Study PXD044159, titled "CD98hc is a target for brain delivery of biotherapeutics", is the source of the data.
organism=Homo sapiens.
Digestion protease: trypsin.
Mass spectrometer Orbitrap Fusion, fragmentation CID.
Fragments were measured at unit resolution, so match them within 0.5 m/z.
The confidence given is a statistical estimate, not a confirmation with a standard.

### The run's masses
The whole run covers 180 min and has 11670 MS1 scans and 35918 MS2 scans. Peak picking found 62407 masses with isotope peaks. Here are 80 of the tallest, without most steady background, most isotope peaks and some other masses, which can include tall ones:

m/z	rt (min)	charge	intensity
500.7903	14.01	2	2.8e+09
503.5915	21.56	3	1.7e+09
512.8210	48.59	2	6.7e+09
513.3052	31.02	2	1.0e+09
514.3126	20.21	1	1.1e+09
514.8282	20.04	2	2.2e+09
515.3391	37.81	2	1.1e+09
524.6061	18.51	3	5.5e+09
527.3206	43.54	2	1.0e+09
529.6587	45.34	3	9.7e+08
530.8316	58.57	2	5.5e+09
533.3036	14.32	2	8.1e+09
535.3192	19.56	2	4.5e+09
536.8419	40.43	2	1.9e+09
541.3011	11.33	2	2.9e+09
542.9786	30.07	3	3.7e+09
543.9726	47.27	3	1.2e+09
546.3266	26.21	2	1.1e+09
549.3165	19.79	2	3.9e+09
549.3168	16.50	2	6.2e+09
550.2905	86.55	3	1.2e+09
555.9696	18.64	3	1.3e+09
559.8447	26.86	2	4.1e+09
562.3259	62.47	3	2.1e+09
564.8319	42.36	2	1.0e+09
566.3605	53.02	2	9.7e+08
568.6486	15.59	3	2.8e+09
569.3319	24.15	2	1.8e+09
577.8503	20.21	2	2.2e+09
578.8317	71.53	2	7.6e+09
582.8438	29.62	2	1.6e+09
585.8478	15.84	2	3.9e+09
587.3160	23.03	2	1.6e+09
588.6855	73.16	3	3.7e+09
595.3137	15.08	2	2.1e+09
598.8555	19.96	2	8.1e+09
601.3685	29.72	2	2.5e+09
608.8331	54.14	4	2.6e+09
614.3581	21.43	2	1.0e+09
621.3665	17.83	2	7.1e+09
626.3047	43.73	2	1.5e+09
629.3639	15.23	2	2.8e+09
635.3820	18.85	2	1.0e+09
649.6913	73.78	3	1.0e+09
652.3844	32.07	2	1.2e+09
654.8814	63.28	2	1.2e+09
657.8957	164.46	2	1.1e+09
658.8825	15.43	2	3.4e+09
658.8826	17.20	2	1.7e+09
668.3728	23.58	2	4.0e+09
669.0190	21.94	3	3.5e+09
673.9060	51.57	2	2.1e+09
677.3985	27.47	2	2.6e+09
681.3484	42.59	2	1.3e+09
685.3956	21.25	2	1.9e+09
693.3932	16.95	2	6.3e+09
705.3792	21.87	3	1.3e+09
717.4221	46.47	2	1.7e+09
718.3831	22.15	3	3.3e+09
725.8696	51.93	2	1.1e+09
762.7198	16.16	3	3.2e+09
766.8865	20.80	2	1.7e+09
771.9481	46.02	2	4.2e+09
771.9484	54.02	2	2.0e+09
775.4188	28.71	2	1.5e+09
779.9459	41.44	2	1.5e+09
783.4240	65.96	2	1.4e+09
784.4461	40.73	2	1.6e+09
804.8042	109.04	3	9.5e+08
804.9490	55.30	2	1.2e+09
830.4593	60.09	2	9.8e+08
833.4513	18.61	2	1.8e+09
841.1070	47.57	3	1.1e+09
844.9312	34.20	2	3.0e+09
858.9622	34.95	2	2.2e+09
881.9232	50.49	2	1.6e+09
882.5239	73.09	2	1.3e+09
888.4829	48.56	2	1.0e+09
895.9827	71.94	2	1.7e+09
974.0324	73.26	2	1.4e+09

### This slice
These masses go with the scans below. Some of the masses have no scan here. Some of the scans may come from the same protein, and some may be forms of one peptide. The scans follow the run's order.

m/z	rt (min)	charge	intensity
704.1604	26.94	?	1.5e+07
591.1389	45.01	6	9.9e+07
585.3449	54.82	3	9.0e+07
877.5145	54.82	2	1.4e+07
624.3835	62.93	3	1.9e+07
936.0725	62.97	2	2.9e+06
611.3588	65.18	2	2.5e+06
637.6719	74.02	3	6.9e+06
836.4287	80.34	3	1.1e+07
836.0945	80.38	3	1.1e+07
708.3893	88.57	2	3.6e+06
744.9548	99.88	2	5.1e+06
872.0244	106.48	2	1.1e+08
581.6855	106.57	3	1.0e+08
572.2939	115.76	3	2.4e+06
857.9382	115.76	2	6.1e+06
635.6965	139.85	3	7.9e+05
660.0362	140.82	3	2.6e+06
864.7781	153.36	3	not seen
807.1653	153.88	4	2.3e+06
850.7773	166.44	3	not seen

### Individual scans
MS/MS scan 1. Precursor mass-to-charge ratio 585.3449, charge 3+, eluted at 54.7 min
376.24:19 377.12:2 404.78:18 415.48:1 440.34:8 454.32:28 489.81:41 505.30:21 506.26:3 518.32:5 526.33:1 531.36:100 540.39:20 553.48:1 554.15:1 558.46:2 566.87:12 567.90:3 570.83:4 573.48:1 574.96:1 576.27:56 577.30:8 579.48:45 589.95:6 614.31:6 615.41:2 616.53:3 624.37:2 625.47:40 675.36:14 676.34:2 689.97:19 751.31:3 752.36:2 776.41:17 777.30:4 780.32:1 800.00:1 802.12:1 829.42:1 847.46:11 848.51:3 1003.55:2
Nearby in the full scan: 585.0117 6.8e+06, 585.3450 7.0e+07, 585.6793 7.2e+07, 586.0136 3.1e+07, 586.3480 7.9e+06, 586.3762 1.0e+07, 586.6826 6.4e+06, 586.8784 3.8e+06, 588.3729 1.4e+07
Rank 1: [TMT6plex]-EGVVHGVATVAEK[TMT6plex]
Assignment confidence: confident, 99%
Protein: Alpha-synuclein (SNCA, P37840)
Labelled peaks: y(1) at 376.24; y(1) 13C at 377.12; b(6)^2 at 404.78; b(7)^2 at 454.32; b(8)^2 at 489.81; y(2) at 505.30; y(2) 13C at 506.26; b(9)-H2O^2 at 531.36; b(9)^2 at 540.39; y(9)^2 at 570.83; y(3) at 576.27; y(3) 13C at 577.30; p-H2O^3 at 579.48; b(10)^2 at 589.95; b(4) at 614.31; b(4) 13C at 615.41; b(11)^2 at 625.47; y(4) at 675.36; y(4) 13C at 676.34; b(12)^2 at 689.97; b(5) at 751.31; b(5) 13C at 752.36; y(5) at 776.41; y(5) 13C at 777.30; y(6) at 847.46; y(6) 13C at 848.51; y(8) at 1003.55

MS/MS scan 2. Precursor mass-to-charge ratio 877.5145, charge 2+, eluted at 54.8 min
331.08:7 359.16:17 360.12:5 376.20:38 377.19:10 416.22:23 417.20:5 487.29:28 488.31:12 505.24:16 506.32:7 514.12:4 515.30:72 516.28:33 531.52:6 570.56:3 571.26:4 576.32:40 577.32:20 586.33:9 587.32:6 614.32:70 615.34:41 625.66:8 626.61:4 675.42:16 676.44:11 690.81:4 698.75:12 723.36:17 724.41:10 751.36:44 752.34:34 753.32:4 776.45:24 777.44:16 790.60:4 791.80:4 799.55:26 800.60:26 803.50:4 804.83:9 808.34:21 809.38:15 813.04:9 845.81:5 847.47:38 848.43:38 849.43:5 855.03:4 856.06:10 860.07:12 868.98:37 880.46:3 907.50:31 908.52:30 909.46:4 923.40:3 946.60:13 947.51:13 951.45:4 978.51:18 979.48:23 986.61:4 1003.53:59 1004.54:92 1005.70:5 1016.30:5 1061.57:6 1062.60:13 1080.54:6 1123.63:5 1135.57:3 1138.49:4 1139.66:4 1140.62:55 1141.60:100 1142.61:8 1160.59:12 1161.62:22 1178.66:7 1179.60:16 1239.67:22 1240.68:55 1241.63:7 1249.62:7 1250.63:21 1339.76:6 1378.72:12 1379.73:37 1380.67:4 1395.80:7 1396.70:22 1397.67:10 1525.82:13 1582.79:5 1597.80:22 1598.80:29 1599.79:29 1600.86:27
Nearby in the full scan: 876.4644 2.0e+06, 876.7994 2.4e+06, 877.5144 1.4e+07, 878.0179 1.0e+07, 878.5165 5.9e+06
The same neutral mass as scan 1, in a different charge state and at about the same time. The peaks in common include that scan's b(5), y(1), y(2), y(3), y(4), y(5), y(6) and y(8).
Rank 1: [TMT6plex]-EGVVHGVATVAEK[TMT6plex]
Assignment confidence: confident, 99%
Protein: Alpha-synuclein (SNCA, P37840)
Labelled peaks: a(1) at 331.08; b(1) at 359.16; b(1) 13C at 360.12; y(1) at 376.20; y(1) 13C at 377.19; b(2) at 416.22; b(2) 13C at 417.20; a(3) or y(2)-H2O at 487.29; y(2) at 505.24; y(2) 13C at 506.32; b(3) at 515.30; b(3) 13C at 516.28; y(3) at 576.32; y(3) 13C at 577.32; a(4) at 586.33; b(4) at 614.32; y(4) at 675.42; a(5) at 723.36; b(5) at 751.36; y(5) at 776.45; b(6) at 808.34; y(6) at 847.47; b(7) at 907.50; y(7) at 946.60; b(8) at 978.51; y(8)-NH3 at 986.61; y(8) at 1003.53; b(9)-H2O at 1061.57; y(9)-NH3 at 1123.63; y(9) at 1140.62; b(10)-H2O at 1160.59; b(10) at 1178.66; y(10) at 1239.67; b(11) at 1249.62; b(12) at 1378.72; y(12) at 1395.80

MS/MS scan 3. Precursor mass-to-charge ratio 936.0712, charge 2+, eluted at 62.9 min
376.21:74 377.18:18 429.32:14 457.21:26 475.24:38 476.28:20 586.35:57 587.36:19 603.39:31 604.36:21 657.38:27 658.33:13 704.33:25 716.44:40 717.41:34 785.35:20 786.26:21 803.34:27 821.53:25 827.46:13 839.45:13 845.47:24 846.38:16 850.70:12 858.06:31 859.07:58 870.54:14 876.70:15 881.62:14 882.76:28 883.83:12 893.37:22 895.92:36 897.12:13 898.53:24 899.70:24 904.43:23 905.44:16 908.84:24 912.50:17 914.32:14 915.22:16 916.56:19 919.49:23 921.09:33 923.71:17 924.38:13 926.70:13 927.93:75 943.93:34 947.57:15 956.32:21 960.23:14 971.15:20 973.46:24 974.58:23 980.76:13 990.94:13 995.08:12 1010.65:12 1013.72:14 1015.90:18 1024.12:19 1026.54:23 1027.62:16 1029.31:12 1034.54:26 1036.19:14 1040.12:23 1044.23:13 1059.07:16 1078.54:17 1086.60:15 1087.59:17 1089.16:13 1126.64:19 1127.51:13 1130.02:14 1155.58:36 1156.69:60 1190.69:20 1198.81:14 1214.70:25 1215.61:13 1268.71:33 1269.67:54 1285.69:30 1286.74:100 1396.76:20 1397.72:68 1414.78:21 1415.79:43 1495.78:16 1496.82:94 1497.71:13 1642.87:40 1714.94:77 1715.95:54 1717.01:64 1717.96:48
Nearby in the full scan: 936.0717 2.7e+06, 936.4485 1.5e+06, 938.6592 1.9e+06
Rank 1: K[TMT6plex]VEAQLQELQVK[TMT6plex]
Assignment confidence: confident, 99%
Protein: Myosin-9 (MYH9, P35579)
Labelled peaks: y(1) at 376.21; y(1) 13C at 377.18; a(2) at 429.32; b(2) at 457.21; y(2) at 475.24; b(3) at 586.35; b(3) 13C at 587.36; y(3) at 603.39; b(4) at 657.38; b(4) 13C at 658.33; y(4) at 716.44; b(5) at 785.35; y(5)-H2O at 827.46; y(5) at 845.47; y(5) 13C at 846.38; a(6) at 870.54; b(6) at 898.53; y(6) at 973.46; b(7) at 1026.54; b(7) 13C at 1027.62; y(7) at 1086.60; b(8) at 1155.58; y(8) at 1214.70; y(8) 13C at 1215.61; b(9) at 1268.71; y(9) at 1285.69; b(10) at 1396.76; y(10) at 1414.78; b(11) at 1495.78

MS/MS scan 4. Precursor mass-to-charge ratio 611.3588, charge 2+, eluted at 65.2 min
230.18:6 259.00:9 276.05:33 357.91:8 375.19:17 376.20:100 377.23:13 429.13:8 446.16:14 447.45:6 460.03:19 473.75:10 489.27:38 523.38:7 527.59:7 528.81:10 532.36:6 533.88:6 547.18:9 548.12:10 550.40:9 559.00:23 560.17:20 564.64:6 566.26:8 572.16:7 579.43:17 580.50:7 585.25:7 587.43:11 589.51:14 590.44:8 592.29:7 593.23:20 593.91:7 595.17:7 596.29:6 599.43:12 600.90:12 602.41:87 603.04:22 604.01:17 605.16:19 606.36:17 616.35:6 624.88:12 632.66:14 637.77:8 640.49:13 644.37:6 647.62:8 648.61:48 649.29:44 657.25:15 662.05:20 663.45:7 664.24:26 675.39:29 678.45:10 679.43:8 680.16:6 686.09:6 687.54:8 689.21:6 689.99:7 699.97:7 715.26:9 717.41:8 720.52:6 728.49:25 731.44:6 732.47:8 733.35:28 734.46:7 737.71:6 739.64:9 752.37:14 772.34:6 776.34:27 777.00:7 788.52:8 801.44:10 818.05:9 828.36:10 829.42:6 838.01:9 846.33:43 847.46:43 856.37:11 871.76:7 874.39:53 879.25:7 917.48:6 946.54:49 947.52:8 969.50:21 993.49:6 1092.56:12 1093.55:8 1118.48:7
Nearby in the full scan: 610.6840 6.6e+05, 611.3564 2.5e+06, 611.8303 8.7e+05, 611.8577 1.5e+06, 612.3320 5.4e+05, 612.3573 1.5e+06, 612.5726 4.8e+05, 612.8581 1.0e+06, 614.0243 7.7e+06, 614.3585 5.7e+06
Rank 1: FQVATDALK[TMT6plex]
Assignment confidence: confident, 99%
Protein: Nuclear mitotic apparatus protein 1 (NUMA1, Q14980)
Labelled peaks: b(2)-NH3 at 259.00; b(2) at 276.05; b(3) at 375.19; y(1) at 376.20; y(1) 13C at 377.23; b(4)-NH3 at 429.13; b(4) at 446.16; y(7)^2 at 473.75; y(2) at 489.27; b(5) at 547.18; p-H2O^2 at 602.41; b(6)-H2O at 644.37; y(4) at 675.39; b(7)-H2O at 715.26; b(7) at 733.35; b(7) 13C at 734.46; y(5) at 776.34; b(8)-H2O at 828.36; b(8) at 846.33; y(6) at 847.46; y(7) at 946.54; y(7) 13C at 947.52

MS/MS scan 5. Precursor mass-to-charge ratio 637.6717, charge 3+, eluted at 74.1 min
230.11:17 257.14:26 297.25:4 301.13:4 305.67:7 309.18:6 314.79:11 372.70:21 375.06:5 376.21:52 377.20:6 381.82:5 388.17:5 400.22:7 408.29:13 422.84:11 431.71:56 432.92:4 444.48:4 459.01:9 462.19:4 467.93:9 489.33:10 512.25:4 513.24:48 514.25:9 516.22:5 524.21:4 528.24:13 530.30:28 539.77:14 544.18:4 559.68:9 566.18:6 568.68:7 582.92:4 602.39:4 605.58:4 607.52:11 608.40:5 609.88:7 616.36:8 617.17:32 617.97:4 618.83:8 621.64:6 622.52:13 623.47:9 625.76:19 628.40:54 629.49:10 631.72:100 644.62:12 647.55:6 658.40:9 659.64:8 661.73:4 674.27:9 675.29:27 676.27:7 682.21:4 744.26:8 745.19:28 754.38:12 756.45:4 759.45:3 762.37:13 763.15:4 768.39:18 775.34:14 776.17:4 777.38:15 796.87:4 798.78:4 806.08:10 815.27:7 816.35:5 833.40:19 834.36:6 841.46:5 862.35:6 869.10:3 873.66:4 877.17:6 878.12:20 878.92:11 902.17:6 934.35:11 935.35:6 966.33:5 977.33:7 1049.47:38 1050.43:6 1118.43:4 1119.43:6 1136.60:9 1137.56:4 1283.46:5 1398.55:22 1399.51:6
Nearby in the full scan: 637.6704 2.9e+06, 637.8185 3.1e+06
Rank 1: [TMT6plex]-AVGAFSATDSFDHK[TMT6plex]
Assignment confidence: confident, 99%
Protein: Parvalbumin alpha (PVALB, P20472)
Labelled peaks: y(2)^2 at 257.14; b(1) at 301.13; y(3)^2 at 314.79; y(1) at 376.21; y(1) 13C at 377.20; y(4)^2 at 388.17; b(2) at 400.22; b(7)-H2O^2 at 408.29; y(5)^2 at 431.71; b(8)^2 at 467.93; y(6)^2 at 489.33; y(2) at 513.24; y(2) 13C at 514.25; b(9)-H2O^2 at 516.22; b(4) at 528.24; y(7)^2 at 539.77; b(10)-H2O^2 at 559.68; b(10)^2 at 568.68; y(9)^2 at 618.83; y(3) at 628.40; y(3) 13C at 629.49; p-H2O^3 at 631.72; b(5) at 675.29; b(5) 13C at 676.27; b(6)-H2O at 744.26; y(12)^2 at 756.45; b(6) at 762.37; b(13)^2 at 768.39; y(4) at 775.34; y(4) 13C at 776.17; y(13)^2 at 806.08; b(7) at 833.40; b(7) 13C at 834.36; y(5) at 862.35; b(8) at 934.35; b(8) 13C at 935.35; y(6) at 977.33; b(9) at 1049.47; b(9) 13C at 1050.43; b(10) at 1136.60; b(10) 13C at 1137.56; b(12) at 1398.55; b(12) 13C at 1399.51

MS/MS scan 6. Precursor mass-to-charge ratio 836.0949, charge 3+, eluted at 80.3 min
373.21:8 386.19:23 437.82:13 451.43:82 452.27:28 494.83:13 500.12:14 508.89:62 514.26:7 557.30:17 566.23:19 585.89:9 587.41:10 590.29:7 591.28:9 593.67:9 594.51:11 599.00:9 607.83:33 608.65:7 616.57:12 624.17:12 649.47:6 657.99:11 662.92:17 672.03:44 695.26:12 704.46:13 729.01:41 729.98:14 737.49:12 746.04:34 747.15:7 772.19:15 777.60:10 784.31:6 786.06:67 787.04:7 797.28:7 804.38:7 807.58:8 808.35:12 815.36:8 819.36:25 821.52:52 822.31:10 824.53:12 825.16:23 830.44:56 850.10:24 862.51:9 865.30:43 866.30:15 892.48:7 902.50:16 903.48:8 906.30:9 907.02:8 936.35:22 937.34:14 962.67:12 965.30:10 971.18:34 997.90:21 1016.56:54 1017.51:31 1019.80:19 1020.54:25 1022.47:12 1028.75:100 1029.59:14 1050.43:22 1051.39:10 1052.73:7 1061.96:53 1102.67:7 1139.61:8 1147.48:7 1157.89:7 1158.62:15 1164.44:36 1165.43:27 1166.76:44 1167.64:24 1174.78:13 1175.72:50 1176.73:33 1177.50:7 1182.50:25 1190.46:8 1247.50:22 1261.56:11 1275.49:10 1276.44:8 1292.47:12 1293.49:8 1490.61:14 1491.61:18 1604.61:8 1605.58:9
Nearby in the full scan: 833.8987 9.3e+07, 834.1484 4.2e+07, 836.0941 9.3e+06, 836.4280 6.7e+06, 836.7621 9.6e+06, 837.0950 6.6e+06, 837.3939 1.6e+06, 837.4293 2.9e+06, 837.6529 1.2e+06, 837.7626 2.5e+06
Rank 1: [TMT6plex]-K[TMT6plex]WENPTQNNAGLEDFER
Assignment confidence: confident, 99%
Protein: cAMP-dependent protein kinase catalytic subunit beta (PRKACB, P22694)
Labelled peaks: y(3) or b(3)^2 at 451.43; b(4)^2 at 508.89; b(5)^2 at 557.30; y(4) at 566.23; b(1) at 587.41; b(6)^2 at 607.83; b(7)^2 at 672.03; y(5) at 695.26; b(8)^2 at 729.01; y(13)^2 at 746.04; b(9)^2 at 786.06; y(6) at 808.35; b(10)^2 at 821.52; p-H2O^3 at 830.44; b(11)^2 at 850.10; y(7) at 865.30; y(7) 13C at 866.30; b(3) at 902.50; b(3) 13C at 903.48; b(12)^2 at 906.30; y(8) at 936.35; y(8) 13C at 937.34; b(13)^2 at 971.18; b(4) at 1016.56; b(4) 13C at 1017.51; b(14)^2 at 1028.75; y(9) at 1050.43; y(9) 13C at 1051.39; y(10)-NH3 at 1147.48; y(10) at 1164.44; y(10) 13C at 1165.43; b(16)^2 at 1166.76; y(11) at 1292.47; y(11) 13C at 1293.49; y(13) at 1490.61; y(14) at 1604.61; y(14) 13C at 1605.58

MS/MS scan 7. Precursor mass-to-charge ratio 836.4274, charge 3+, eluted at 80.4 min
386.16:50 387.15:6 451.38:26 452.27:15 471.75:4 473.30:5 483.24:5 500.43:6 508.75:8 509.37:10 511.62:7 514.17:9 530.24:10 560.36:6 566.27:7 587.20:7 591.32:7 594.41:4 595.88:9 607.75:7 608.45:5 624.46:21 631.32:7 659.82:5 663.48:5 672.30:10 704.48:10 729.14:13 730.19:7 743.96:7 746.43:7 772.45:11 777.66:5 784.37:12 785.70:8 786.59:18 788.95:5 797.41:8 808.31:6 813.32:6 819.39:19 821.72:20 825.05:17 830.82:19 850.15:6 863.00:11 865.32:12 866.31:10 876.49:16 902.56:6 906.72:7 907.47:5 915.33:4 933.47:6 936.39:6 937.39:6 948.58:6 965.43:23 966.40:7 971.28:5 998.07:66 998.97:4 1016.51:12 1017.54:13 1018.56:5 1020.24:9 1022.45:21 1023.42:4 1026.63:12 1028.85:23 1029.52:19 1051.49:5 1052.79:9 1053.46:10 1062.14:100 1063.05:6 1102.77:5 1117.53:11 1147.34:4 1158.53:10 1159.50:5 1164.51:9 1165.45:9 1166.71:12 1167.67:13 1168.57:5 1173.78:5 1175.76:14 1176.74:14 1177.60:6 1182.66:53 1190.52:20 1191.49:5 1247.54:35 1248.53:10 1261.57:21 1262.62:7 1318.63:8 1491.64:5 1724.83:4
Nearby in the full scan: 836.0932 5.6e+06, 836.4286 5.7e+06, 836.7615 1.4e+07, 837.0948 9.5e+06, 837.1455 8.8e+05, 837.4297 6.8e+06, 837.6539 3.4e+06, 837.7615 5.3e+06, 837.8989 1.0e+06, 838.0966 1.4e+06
Against scan 6, this peptide measures about 1.00 Da heavier. Shared peaks include scan 6's b(4)^2, b(8)^2, b(14)^2, y(4), y(6), y(7), y(8) and y(13)^2.
Rank 1: [TMT6plex]-K[TMT6plex]WENPTQNN[Deamidated]AGLEDFER
Assignment confidence: possible, 60%
Not ruled out: [TMT6plex]-K[TMT6plex]WENPTQ[Deamidated]NNAGLEDFER [unlikely, 20%]; [TMT6plex]-K[TMT6plex]WEN[Deamidated]PTQNNAGLEDFER [unlikely, 5%]; [TMT6plex]-K[TMT6plex]WENPTQN[Deamidated]NAGLEDFER [unlikely, 5%]
Protein: cAMP-dependent protein kinase catalytic subunit beta (PRKACB, P22694)
Labelled peaks, taking the likeliest candidate: y(3) at 451.38; b(4)^2 at 508.75; y(4) at 566.27; b(8)^2 at 729.14; y(13)^2 at 746.43; b(9)^2 at 786.59; y(6) at 808.31; p-H2O^3 at 830.82; y(7) at 865.32; b(3) at 902.56; y(8) at 936.39; b(4) at 1016.51; b(14)-H2O^2 at 1020.24; b(14)^2 at 1028.85; y(9) at 1051.49; b(15)^2 at 1102.77; y(10) at 1165.45; y(13) at 1491.64

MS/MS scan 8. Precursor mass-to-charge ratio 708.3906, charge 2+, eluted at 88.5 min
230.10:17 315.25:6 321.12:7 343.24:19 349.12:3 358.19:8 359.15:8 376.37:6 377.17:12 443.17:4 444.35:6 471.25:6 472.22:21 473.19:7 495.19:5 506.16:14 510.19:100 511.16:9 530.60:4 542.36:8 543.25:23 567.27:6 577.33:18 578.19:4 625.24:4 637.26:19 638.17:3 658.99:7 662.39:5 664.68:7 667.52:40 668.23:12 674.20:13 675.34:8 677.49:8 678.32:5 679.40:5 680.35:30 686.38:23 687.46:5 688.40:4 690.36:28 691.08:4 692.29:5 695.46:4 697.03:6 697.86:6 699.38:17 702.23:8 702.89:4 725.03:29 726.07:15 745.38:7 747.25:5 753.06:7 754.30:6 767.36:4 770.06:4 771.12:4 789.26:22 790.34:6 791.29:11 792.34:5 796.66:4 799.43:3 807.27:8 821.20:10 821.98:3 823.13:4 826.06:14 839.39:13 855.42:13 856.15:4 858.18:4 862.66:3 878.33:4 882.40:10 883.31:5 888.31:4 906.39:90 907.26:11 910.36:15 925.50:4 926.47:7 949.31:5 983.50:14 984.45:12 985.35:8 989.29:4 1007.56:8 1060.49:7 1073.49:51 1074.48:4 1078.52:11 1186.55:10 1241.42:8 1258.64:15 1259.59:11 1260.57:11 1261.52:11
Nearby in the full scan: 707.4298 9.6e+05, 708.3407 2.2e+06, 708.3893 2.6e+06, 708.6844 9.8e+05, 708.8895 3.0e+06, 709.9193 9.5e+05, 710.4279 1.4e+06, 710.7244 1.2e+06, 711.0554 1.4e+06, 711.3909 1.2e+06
Rank 1: [TMT6plex]-IYAITDTAYR
Assignment confidence: confident, 99%
Protein: Myosin-9 (MYH9, P35579)
Labelled peaks: a(1) at 315.25; y(2)-NH3 at 321.12; b(1) at 343.24; b(2) at 506.16; y(4) at 510.19; y(4) 13C at 511.16; b(3) at 577.33; b(3) 13C at 578.19; y(5) at 625.24; a(4) at 662.39; b(4) at 690.36; p-H2O^2 at 699.38; b(5) at 791.29; b(5) 13C at 792.34; y(7) at 839.39; b(6) at 906.39; b(6) 13C at 907.26; y(8) at 910.36; b(7) at 1007.56; b(8)-H2O at 1060.49; y(9) at 1073.49; y(9) 13C at 1074.48; b(8) at 1078.52

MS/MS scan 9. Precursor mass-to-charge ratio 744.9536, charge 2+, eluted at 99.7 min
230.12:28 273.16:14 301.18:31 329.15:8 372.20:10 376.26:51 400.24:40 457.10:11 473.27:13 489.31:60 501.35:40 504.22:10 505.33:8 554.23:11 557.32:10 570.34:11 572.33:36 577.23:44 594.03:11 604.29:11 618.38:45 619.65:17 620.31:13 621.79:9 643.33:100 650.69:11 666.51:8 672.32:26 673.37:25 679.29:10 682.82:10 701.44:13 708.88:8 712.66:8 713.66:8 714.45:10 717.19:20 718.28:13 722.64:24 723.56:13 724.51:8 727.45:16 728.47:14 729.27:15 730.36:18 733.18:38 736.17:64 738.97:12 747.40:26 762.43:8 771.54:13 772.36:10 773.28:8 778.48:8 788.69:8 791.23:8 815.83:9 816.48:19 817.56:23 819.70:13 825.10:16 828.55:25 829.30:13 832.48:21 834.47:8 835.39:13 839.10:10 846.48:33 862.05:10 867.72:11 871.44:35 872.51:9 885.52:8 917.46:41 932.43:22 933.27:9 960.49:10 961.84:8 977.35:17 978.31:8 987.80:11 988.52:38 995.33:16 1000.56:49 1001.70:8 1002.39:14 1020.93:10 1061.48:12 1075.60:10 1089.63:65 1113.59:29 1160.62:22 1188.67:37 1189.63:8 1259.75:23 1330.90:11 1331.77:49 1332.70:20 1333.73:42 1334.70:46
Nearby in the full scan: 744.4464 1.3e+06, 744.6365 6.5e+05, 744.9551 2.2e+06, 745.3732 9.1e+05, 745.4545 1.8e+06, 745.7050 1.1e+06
Rank 1: [TMT6plex]-VATAADLELK[TMT6plex]
Assignment confidence: confident, 99%
Protein: Proteasome adapter and scaffold protein ECM29 (ECPAS, Q5VYK3)
Labelled peaks: a(1) at 301.18; b(1) at 329.15; a(2) at 372.20; y(1) at 376.26; b(2) at 400.24; a(3) at 473.27; y(2) at 489.31; b(3) at 501.35; b(4)-H2O at 554.23; b(4) at 572.33; y(3) at 618.38; b(5) at 643.33; y(4)-NH3 at 714.45; p-H2O^2 at 736.17; y(5) at 846.48; b(7) at 871.44; b(7) 13C at 872.51; y(6) at 917.46; y(7) at 988.52; b(8) at 1000.56; b(8) 13C at 1001.70; y(8) at 1089.63; b(9) at 1113.59; y(9) at 1160.62

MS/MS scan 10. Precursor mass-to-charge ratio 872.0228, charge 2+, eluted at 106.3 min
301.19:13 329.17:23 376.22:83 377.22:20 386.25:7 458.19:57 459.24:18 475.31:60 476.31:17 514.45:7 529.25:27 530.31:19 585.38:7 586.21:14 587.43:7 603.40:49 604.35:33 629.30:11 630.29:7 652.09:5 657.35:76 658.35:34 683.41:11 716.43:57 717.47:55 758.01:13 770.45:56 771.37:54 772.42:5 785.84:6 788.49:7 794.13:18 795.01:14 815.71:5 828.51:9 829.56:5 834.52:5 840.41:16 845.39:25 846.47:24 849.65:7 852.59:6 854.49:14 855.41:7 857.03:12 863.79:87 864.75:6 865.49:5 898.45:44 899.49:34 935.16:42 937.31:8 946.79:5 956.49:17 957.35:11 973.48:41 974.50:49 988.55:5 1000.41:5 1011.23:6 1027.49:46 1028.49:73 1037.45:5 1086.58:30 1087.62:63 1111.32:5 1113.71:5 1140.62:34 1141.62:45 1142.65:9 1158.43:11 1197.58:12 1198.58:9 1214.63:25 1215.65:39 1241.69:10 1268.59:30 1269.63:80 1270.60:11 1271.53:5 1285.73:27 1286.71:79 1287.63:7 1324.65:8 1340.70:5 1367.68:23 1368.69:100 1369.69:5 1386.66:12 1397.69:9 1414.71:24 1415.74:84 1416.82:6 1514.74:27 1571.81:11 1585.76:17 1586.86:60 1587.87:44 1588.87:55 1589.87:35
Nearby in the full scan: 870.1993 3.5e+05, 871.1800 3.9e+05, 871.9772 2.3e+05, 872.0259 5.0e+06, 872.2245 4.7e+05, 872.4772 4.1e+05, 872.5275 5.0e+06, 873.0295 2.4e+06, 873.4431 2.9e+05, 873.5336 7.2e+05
Against scan 3, the neutral mass is about 128.10 Da lighter. Shared peaks include that scan's y(3), y(4), y(5), y(6), y(7), y(8), y(9) and y(10). Shifted by that mass: that scan's b(2) to 329.17 (b(1) here), b(3) to 458.19 (b(2) here), b(4) to 529.25 (b(3) here), b(5) to 657.35 (b(4) here), b(6) to 770.45 (b(5) here).
Rank 1: [TMT6plex]-VEAQLQELQVK[TMT6plex]
Assignment confidence: confident, 99%
Protein: Myosin-9 (MYH9, P35579)
Labelled peaks: a(1) at 301.19; b(1) at 329.17; y(1) at 376.22; y(1) 13C at 377.22; b(2) at 458.19; b(2) 13C at 459.24; y(2) at 475.31; y(2) 13C at 476.31; b(3) at 529.25; y(3)-H2O at 585.38; y(3) at 603.40; a(4) at 629.30; b(4) at 657.35; b(4) 13C at 658.35; y(4) at 716.43; b(5) at 770.45; y(5)-NH3 at 828.51; y(5)-NH3 13C at 829.56; y(5) at 845.39; b(6) at 898.45; y(6)-NH3 at 956.49; y(6)-NH3 13C at 957.35; y(6) at 973.48; b(7) at 1027.49; y(7) at 1086.58; b(8) at 1140.62; y(8)-NH3 at 1197.58; y(8)-NH3 13C at 1198.58; y(8) at 1214.63; b(9) at 1268.59; y(9) at 1285.73; b(10) at 1367.68; y(10)-NH3 at 1397.69; y(10) at 1414.71

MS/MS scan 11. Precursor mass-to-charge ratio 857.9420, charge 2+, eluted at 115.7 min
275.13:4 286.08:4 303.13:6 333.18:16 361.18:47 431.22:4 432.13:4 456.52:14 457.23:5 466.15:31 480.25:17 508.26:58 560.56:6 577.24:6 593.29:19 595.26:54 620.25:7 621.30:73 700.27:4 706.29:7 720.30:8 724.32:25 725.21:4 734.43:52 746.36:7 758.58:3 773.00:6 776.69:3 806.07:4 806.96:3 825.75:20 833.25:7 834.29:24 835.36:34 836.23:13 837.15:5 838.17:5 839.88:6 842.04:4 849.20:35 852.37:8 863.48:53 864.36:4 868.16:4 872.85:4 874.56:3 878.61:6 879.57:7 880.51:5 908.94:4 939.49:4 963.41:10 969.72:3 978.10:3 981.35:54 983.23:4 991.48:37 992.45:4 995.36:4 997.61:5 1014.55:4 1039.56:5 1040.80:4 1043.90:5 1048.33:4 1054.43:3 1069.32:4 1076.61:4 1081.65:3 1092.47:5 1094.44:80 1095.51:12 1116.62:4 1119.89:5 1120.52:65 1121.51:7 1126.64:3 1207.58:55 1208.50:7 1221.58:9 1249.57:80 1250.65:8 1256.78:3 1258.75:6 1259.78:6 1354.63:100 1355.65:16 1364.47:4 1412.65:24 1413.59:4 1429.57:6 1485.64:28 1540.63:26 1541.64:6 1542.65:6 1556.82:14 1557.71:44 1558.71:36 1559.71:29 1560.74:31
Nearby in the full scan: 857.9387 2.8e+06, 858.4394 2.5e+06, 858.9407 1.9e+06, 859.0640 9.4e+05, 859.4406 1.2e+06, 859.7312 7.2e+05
Rank 1: [TMT6plex]-MFILEQEEYQR
Assignment confidence: confident, 99%
Protein: Myosin-9 (MYH9, P35579) (or a close relative)
Labelled peaks: y(2)-NH3 at 286.08; y(2) at 303.13; a(1) at 333.18; b(1) at 361.18; y(3) at 466.15; a(2) at 480.25; b(2) at 508.26; y(4)-H2O at 577.24; a(3) at 593.29; y(4) at 595.26; b(3) at 621.30; y(5)-H2O at 706.29; y(5) at 724.32; y(5) 13C at 725.21; b(4) at 734.43; y(6)-H2O at 834.29; p-H2O^2 at 849.20; y(6) at 852.37; b(5) at 863.48; b(5) 13C at 864.36; y(7)-H2O at 963.41; y(7) at 981.35; b(6) at 991.48; b(6) 13C at 992.45; y(8) at 1094.44; y(8) 13C at 1095.51; b(7) at 1120.52; b(7) 13C at 1121.51; y(9) at 1207.58; y(9) 13C at 1208.50; a(8) at 1221.58; b(8) at 1249.57; b(8) 13C at 1250.65; y(10) at 1354.63; y(10) 13C at 1355.65; b(9) at 1412.65; b(9) 13C at 1413.59; b(10) at 1540.63; b(10) 13C at 1541.64

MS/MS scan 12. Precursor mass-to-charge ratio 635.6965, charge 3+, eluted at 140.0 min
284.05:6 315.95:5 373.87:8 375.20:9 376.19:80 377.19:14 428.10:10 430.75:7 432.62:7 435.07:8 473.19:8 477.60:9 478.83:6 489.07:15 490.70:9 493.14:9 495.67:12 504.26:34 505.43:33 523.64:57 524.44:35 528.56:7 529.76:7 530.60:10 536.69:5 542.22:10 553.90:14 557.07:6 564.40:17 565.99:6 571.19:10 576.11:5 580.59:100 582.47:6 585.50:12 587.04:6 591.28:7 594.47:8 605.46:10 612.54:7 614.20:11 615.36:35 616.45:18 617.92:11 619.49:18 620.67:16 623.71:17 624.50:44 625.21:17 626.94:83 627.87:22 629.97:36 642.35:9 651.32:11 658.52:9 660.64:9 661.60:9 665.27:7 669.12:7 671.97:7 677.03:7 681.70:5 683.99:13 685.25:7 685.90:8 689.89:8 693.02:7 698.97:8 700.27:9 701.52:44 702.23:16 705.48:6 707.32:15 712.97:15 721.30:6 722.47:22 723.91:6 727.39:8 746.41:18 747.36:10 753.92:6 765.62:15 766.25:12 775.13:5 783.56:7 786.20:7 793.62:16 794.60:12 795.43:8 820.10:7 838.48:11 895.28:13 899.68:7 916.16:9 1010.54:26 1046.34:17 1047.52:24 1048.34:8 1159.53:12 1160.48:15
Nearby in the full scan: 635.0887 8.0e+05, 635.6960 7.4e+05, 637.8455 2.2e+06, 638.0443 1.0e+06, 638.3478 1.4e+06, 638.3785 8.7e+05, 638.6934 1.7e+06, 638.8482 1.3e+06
Rank 1: [TMT6plex]-IM[Oxidation]LGDEAALLEQK[TMT6plex]
Assignment confidence: probable, 95%
Protein: Nuclear pore complex protein Nup85 (NUP85, Q9BW27)
Labelled peaks: y(4)^2 at 373.87; y(1) at 376.19; y(1) 13C at 377.19; y(2) at 504.26; b(8)^2 at 523.64; y(8)^2 at 565.99; b(9)^2 at 580.59; p-H2O^3 at 629.97; b(4)-H2O at 642.35; b(11)^2 at 701.52; y(4) at 746.41; y(4) 13C at 747.36; b(12)^2 at 765.62; b(8) at 1046.34; b(9) at 1159.53

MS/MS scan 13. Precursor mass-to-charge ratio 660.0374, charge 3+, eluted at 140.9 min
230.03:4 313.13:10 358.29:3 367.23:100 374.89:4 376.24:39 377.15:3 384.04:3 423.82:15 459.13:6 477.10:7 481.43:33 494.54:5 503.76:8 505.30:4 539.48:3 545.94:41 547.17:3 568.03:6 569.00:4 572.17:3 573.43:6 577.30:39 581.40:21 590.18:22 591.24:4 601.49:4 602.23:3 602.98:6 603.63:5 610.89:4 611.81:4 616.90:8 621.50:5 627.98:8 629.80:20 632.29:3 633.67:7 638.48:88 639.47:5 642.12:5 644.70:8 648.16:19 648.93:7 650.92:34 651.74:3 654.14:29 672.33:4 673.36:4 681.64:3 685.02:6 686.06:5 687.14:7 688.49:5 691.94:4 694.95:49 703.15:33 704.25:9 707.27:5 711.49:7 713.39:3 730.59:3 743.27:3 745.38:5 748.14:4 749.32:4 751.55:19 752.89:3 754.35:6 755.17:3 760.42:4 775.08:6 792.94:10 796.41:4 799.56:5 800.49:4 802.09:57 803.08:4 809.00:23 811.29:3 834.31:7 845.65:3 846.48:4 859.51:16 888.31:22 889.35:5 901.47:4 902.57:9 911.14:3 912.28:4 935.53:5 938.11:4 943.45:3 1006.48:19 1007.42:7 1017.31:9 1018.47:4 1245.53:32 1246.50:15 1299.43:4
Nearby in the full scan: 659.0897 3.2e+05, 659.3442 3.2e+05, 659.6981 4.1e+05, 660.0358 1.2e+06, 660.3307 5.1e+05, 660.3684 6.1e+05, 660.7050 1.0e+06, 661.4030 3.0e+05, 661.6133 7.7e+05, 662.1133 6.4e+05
Rank 1: [Acetyl]-SMTDLLNAEDIK[TMT6plex]K[TMT6plex]
Assignment confidence: confident, 99%
Protein: Parvalbumin alpha (PVALB, P20472)
Labelled peaks: y(2)^2 at 367.23; y(1) at 376.24; y(1) 13C at 377.15; y(3)^2 at 423.82; b(4)-H2O at 459.13; b(4) at 477.10; y(4)^2 at 481.43; y(5)^2 at 545.94; y(6)^2 at 581.40; b(5) at 590.18; b(5) 13C at 591.24; y(7)-NH3^2 or y(7)-H2O^2 at 629.80; y(7)^2 at 638.48; p-H2O^3 at 654.14; y(8)^2 at 694.95; b(6) at 703.15; b(6) 13C at 704.25; y(9)^2 at 751.55; b(12)-H2O^2 at 792.94; b(12)^2 at 802.09; y(10)^2 at 809.00; y(3) at 846.48; y(11)^2 at 859.51; b(8) at 888.31; b(8) 13C at 889.35; b(9) at 1017.31; b(9) 13C at 1018.47; b(11) at 1245.53; b(11) 13C at 1246.50

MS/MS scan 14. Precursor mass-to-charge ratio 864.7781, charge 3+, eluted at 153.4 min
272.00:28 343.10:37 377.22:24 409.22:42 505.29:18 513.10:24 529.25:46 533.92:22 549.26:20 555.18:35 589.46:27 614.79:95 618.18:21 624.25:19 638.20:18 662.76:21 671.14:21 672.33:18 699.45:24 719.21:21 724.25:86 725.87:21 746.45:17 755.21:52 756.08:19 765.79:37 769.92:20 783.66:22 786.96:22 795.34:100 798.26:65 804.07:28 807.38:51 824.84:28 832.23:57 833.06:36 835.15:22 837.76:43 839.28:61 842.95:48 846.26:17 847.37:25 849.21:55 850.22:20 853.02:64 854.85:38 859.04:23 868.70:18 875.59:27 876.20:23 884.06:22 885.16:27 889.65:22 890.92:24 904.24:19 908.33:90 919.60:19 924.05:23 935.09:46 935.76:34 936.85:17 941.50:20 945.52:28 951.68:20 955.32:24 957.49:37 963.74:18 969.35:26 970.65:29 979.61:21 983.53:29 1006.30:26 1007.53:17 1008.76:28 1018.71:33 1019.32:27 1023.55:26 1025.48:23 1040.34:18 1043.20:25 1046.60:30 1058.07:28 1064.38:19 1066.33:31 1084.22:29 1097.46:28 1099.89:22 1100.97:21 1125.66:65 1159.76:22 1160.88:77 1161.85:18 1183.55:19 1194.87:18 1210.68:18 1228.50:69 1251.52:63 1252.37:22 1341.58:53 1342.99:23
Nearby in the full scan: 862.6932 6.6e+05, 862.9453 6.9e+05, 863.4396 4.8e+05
Rank 1: [TMT6plex]-LPDLSLDNMIGQSAIAGEEHPR
Assignment confidence: confident, 99%
Protein: WD repeat-containing protein 11 (WDR11, Q9BZH6)
Labelled peaks: y(2) at 272.00; b(1) at 343.10; y(3) at 409.22; b(3) at 555.18; y(6) at 724.25; y(7) at 795.34; b(13)-H2O^2 at 798.26; b(13)^2 at 807.38; b(14)^2 at 842.95; y(8) at 908.33; y(17)^2 at 919.60; b(16)^2 at 935.09; b(7) at 983.53; y(10) at 1066.33; b(8) at 1097.46; y(21)^2 at 1125.66; b(20)^2 at 1160.88; b(9) at 1228.50; y(12) at 1251.52; y(12) 13C at 1252.37; b(10) at 1341.58

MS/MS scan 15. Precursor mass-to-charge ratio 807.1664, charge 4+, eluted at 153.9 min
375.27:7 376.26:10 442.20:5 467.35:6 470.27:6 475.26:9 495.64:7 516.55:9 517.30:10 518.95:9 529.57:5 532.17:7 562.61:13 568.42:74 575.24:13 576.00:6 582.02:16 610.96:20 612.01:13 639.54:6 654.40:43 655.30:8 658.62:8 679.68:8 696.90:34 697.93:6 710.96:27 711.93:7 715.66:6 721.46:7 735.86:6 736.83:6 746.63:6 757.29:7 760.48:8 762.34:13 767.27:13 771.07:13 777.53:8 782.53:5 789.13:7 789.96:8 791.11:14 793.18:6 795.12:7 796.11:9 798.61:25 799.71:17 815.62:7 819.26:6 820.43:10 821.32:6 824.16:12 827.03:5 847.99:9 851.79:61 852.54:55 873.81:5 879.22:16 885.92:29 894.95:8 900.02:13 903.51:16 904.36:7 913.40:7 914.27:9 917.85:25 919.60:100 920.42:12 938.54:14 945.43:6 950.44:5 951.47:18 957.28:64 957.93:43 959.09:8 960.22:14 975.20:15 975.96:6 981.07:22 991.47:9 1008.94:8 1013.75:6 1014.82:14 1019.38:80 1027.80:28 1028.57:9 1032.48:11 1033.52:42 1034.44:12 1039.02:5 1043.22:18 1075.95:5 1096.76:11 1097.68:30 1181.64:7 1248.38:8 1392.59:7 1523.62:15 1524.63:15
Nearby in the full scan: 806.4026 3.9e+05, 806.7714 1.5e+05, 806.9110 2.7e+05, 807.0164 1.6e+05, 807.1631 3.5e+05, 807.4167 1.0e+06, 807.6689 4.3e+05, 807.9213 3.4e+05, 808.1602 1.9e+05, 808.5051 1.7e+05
Rank 1: VADALTNAVAHVDDMPNALSALSDLHAHK[TMT6plex]
Assignment confidence: confident, 99%
Protein: Hemoglobin subunit alpha (HBA1, P69905) (or a close relative)
Labelled peaks: y(1) at 376.26; b(5) at 470.27; y(6)^2 at 475.26; y(7)^2 at 518.95; y(14)^3 at 568.42; b(12)^2 at 582.02; y(9)^2 at 610.96; b(13)^2 at 639.54; y(10)^2 at 654.40; b(14)^2 at 696.90; y(11)^2 at 710.96; y(4) at 721.46; y(12)^2 at 746.63; b(15)^2 at 762.34; y(22)^3 at 847.99; y(14)^2 at 851.79; y(23)^3 at 885.92; b(18)^2 at 903.51; y(15)^2 at 917.85; y(24)^3 at 919.60; y(25)^3 at 957.28; b(19)^2 at 960.22; y(16)^2 at 975.20; y(26)^3 at 981.07; y(27)^3 at 1019.38; y(17)^2 at 1032.48; b(21)^2 at 1039.02; y(28)^3 at 1043.22; b(14) at 1392.59; b(15) at 1523.62; b(15) 13C at 1524.63

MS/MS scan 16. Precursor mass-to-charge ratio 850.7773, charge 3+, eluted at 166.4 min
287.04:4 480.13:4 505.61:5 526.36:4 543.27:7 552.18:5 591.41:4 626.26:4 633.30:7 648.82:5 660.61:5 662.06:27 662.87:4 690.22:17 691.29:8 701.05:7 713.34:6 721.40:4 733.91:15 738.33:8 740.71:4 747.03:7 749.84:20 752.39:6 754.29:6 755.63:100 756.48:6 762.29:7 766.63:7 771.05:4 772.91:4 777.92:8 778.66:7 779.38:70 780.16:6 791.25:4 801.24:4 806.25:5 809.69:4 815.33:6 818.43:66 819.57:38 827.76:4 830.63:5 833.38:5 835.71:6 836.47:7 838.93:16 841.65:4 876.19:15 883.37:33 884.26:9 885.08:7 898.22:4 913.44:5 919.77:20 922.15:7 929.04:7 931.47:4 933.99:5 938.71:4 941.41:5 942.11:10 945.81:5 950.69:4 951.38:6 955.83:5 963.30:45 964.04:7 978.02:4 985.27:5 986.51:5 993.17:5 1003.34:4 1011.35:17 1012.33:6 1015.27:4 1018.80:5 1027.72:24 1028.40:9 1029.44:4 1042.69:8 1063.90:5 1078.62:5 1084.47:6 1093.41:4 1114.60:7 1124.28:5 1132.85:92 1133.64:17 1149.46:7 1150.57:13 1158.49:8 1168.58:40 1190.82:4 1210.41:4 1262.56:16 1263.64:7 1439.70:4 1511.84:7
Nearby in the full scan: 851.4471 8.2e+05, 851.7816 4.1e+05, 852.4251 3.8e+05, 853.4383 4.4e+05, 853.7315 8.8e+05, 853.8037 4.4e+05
Rank 1: SQAPLESSLDSLGDVFLDSGRK[TMT6plex]
Assignment confidence: confident, 99%
Protein: Nuclear mitotic apparatus protein 1 (NUMA1, Q14980)
Labelled peaks: b(3) at 287.04; b(6) at 626.26; y(10)^2 at 662.06; b(7) at 713.34; y(19)^3 at 755.63; y(20)^3 at 779.38; y(14)^2 at 876.19; b(9) at 913.44; y(15)^2 at 919.77; y(16)^2 at 963.30; b(10)-NH3 at 1011.35; b(10)-NH3 13C at 1012.33; y(17)^2 at 1027.72; b(10) at 1028.40; b(10) 13C at 1029.44; y(19)^2 at 1132.85; y(8) at 1150.57; y(20)^2 at 1168.58

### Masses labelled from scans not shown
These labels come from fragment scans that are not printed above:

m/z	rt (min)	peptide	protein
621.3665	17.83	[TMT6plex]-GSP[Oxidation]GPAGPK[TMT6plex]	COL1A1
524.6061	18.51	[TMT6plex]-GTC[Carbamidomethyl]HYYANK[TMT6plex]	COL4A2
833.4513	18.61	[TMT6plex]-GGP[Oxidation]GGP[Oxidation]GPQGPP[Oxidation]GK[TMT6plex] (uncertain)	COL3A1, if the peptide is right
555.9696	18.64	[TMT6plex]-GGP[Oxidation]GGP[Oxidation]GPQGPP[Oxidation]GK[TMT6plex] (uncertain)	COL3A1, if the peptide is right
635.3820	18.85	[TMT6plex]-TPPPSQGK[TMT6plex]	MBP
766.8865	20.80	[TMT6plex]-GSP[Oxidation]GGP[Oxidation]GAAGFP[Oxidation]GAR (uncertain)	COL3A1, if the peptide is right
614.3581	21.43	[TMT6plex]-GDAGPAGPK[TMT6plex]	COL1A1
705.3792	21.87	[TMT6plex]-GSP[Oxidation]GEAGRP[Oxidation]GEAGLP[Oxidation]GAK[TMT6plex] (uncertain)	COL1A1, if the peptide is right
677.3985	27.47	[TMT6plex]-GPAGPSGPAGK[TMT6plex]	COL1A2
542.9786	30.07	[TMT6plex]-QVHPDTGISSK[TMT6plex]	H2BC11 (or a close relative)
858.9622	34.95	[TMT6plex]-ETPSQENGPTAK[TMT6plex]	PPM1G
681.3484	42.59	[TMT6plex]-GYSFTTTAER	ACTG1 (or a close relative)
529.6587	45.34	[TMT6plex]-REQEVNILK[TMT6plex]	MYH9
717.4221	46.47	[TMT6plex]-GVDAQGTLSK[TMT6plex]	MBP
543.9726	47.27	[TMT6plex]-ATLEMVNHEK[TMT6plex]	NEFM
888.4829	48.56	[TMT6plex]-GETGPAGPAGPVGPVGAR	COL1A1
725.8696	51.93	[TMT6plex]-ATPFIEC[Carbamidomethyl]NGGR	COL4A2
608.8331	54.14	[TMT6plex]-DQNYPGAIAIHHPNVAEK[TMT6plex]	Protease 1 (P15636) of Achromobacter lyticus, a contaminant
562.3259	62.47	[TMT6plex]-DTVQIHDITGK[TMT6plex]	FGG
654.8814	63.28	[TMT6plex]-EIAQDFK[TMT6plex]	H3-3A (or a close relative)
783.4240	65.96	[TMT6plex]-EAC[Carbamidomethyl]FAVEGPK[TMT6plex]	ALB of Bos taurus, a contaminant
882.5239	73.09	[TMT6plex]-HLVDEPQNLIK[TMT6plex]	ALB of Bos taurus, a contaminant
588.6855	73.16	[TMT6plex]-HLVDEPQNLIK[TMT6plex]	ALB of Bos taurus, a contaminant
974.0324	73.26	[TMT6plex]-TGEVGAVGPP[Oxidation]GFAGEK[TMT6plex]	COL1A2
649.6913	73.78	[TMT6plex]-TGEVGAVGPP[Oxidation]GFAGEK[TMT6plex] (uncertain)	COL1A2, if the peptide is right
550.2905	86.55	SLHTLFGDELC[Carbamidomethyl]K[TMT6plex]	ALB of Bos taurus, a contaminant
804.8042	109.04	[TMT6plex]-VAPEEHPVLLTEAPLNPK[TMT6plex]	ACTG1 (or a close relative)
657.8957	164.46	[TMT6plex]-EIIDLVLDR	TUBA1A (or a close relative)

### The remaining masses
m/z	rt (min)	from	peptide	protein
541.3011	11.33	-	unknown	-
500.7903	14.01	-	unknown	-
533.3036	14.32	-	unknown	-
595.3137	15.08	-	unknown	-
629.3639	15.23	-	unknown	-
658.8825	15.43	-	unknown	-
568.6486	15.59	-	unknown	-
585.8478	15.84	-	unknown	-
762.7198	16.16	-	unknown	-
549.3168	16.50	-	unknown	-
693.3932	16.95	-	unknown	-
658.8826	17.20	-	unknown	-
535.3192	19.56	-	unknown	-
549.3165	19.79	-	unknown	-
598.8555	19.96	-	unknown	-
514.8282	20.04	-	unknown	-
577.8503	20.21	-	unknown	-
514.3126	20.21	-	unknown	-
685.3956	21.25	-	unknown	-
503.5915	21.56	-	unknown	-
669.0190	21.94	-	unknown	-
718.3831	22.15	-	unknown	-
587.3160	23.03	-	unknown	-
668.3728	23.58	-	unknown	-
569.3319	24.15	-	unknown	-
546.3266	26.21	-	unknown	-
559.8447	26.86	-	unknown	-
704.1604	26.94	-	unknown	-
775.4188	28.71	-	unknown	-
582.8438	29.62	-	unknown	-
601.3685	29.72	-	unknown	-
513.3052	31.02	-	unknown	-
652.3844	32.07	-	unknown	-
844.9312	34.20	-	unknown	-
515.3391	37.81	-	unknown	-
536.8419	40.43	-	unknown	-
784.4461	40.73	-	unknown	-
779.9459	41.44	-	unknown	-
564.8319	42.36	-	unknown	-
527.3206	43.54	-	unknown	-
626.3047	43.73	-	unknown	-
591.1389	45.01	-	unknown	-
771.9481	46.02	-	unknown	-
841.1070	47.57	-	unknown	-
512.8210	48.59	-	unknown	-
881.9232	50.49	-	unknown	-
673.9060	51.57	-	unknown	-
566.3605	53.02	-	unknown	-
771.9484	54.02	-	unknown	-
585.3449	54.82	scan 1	[TMT6plex]-EGVVHGVATVAEK[TMT6plex]	SNCA
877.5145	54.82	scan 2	[TMT6plex]-EGVVHGVATVAEK[TMT6plex]	SNCA
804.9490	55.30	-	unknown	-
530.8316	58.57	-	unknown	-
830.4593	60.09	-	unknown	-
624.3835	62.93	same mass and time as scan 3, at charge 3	K[TMT6plex]VEAQLQELQVK[TMT6plex]	MYH9
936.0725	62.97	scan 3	K[TMT6plex]VEAQLQELQVK[TMT6plex]	MYH9
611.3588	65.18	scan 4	FQVATDALK[TMT6plex]	NUMA1
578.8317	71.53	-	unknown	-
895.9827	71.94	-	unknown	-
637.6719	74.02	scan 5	[TMT6plex]-AVGAFSATDSFDHK[TMT6plex]	PVALB
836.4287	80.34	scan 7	[TMT6plex]-K[TMT6plex]WENPTQNN[Deamidated]AGLEDFER (site uncertain)	PRKACB
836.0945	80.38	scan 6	[TMT6plex]-K[TMT6plex]WENPTQNNAGLEDFER	PRKACB
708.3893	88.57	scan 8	[TMT6plex]-IYAITDTAYR	MYH9
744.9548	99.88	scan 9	[TMT6plex]-VATAADLELK[TMT6plex]	ECPAS
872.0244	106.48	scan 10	[TMT6plex]-VEAQLQELQVK[TMT6plex]	MYH9
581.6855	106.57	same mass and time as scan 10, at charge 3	[TMT6plex]-VEAQLQELQVK[TMT6plex]	MYH9
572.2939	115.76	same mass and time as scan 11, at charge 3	[TMT6plex]-MFILEQEEYQR	MYH9 (or a close relative)
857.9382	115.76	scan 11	[TMT6plex]-MFILEQEEYQR	MYH9 (or a close relative)
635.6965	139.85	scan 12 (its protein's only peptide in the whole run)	[TMT6plex]-IM[Oxidation]LGDEAALLEQK[TMT6plex]	NUP85 (rests on one peptide)
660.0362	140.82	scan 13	[Acetyl]-SMTDLLNAEDIK[TMT6plex]K[TMT6plex]	PVALB
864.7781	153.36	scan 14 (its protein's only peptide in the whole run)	[TMT6plex]-LPDLSLDNMIGQSAIAGEEHPR	WDR11 (rests on one peptide)
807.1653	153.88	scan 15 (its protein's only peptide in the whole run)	VADALTNAVAHVDDMPNALSALSDLHAHK[TMT6plex]	HBA1 (or a close relative) (rests on one peptide)
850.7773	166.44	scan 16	SQAPLESSLDSLGDVFLDSGRK[TMT6plex]	NUMA1

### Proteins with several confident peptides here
- Scans 3, 8, 10 and 11: 4 peptides of Myosin-9 (MYH9, P35579). These scans cover residues 150-159, 484-494 and 1249-1260 of its 1960 residues. 1 of the peptides could also come from a close relative.
- Scans 4 and 16: 2 peptides of Nuclear mitotic apparatus protein 1 (NUMA1, Q14980). These scans cover residues 1700-1708 and 1782-1803 of its 2115 residues.
- Scans 5 and 13: 2 peptides of Parvalbumin alpha (PVALB, P20472). These scans cover residues 2-28 of its 110 residues.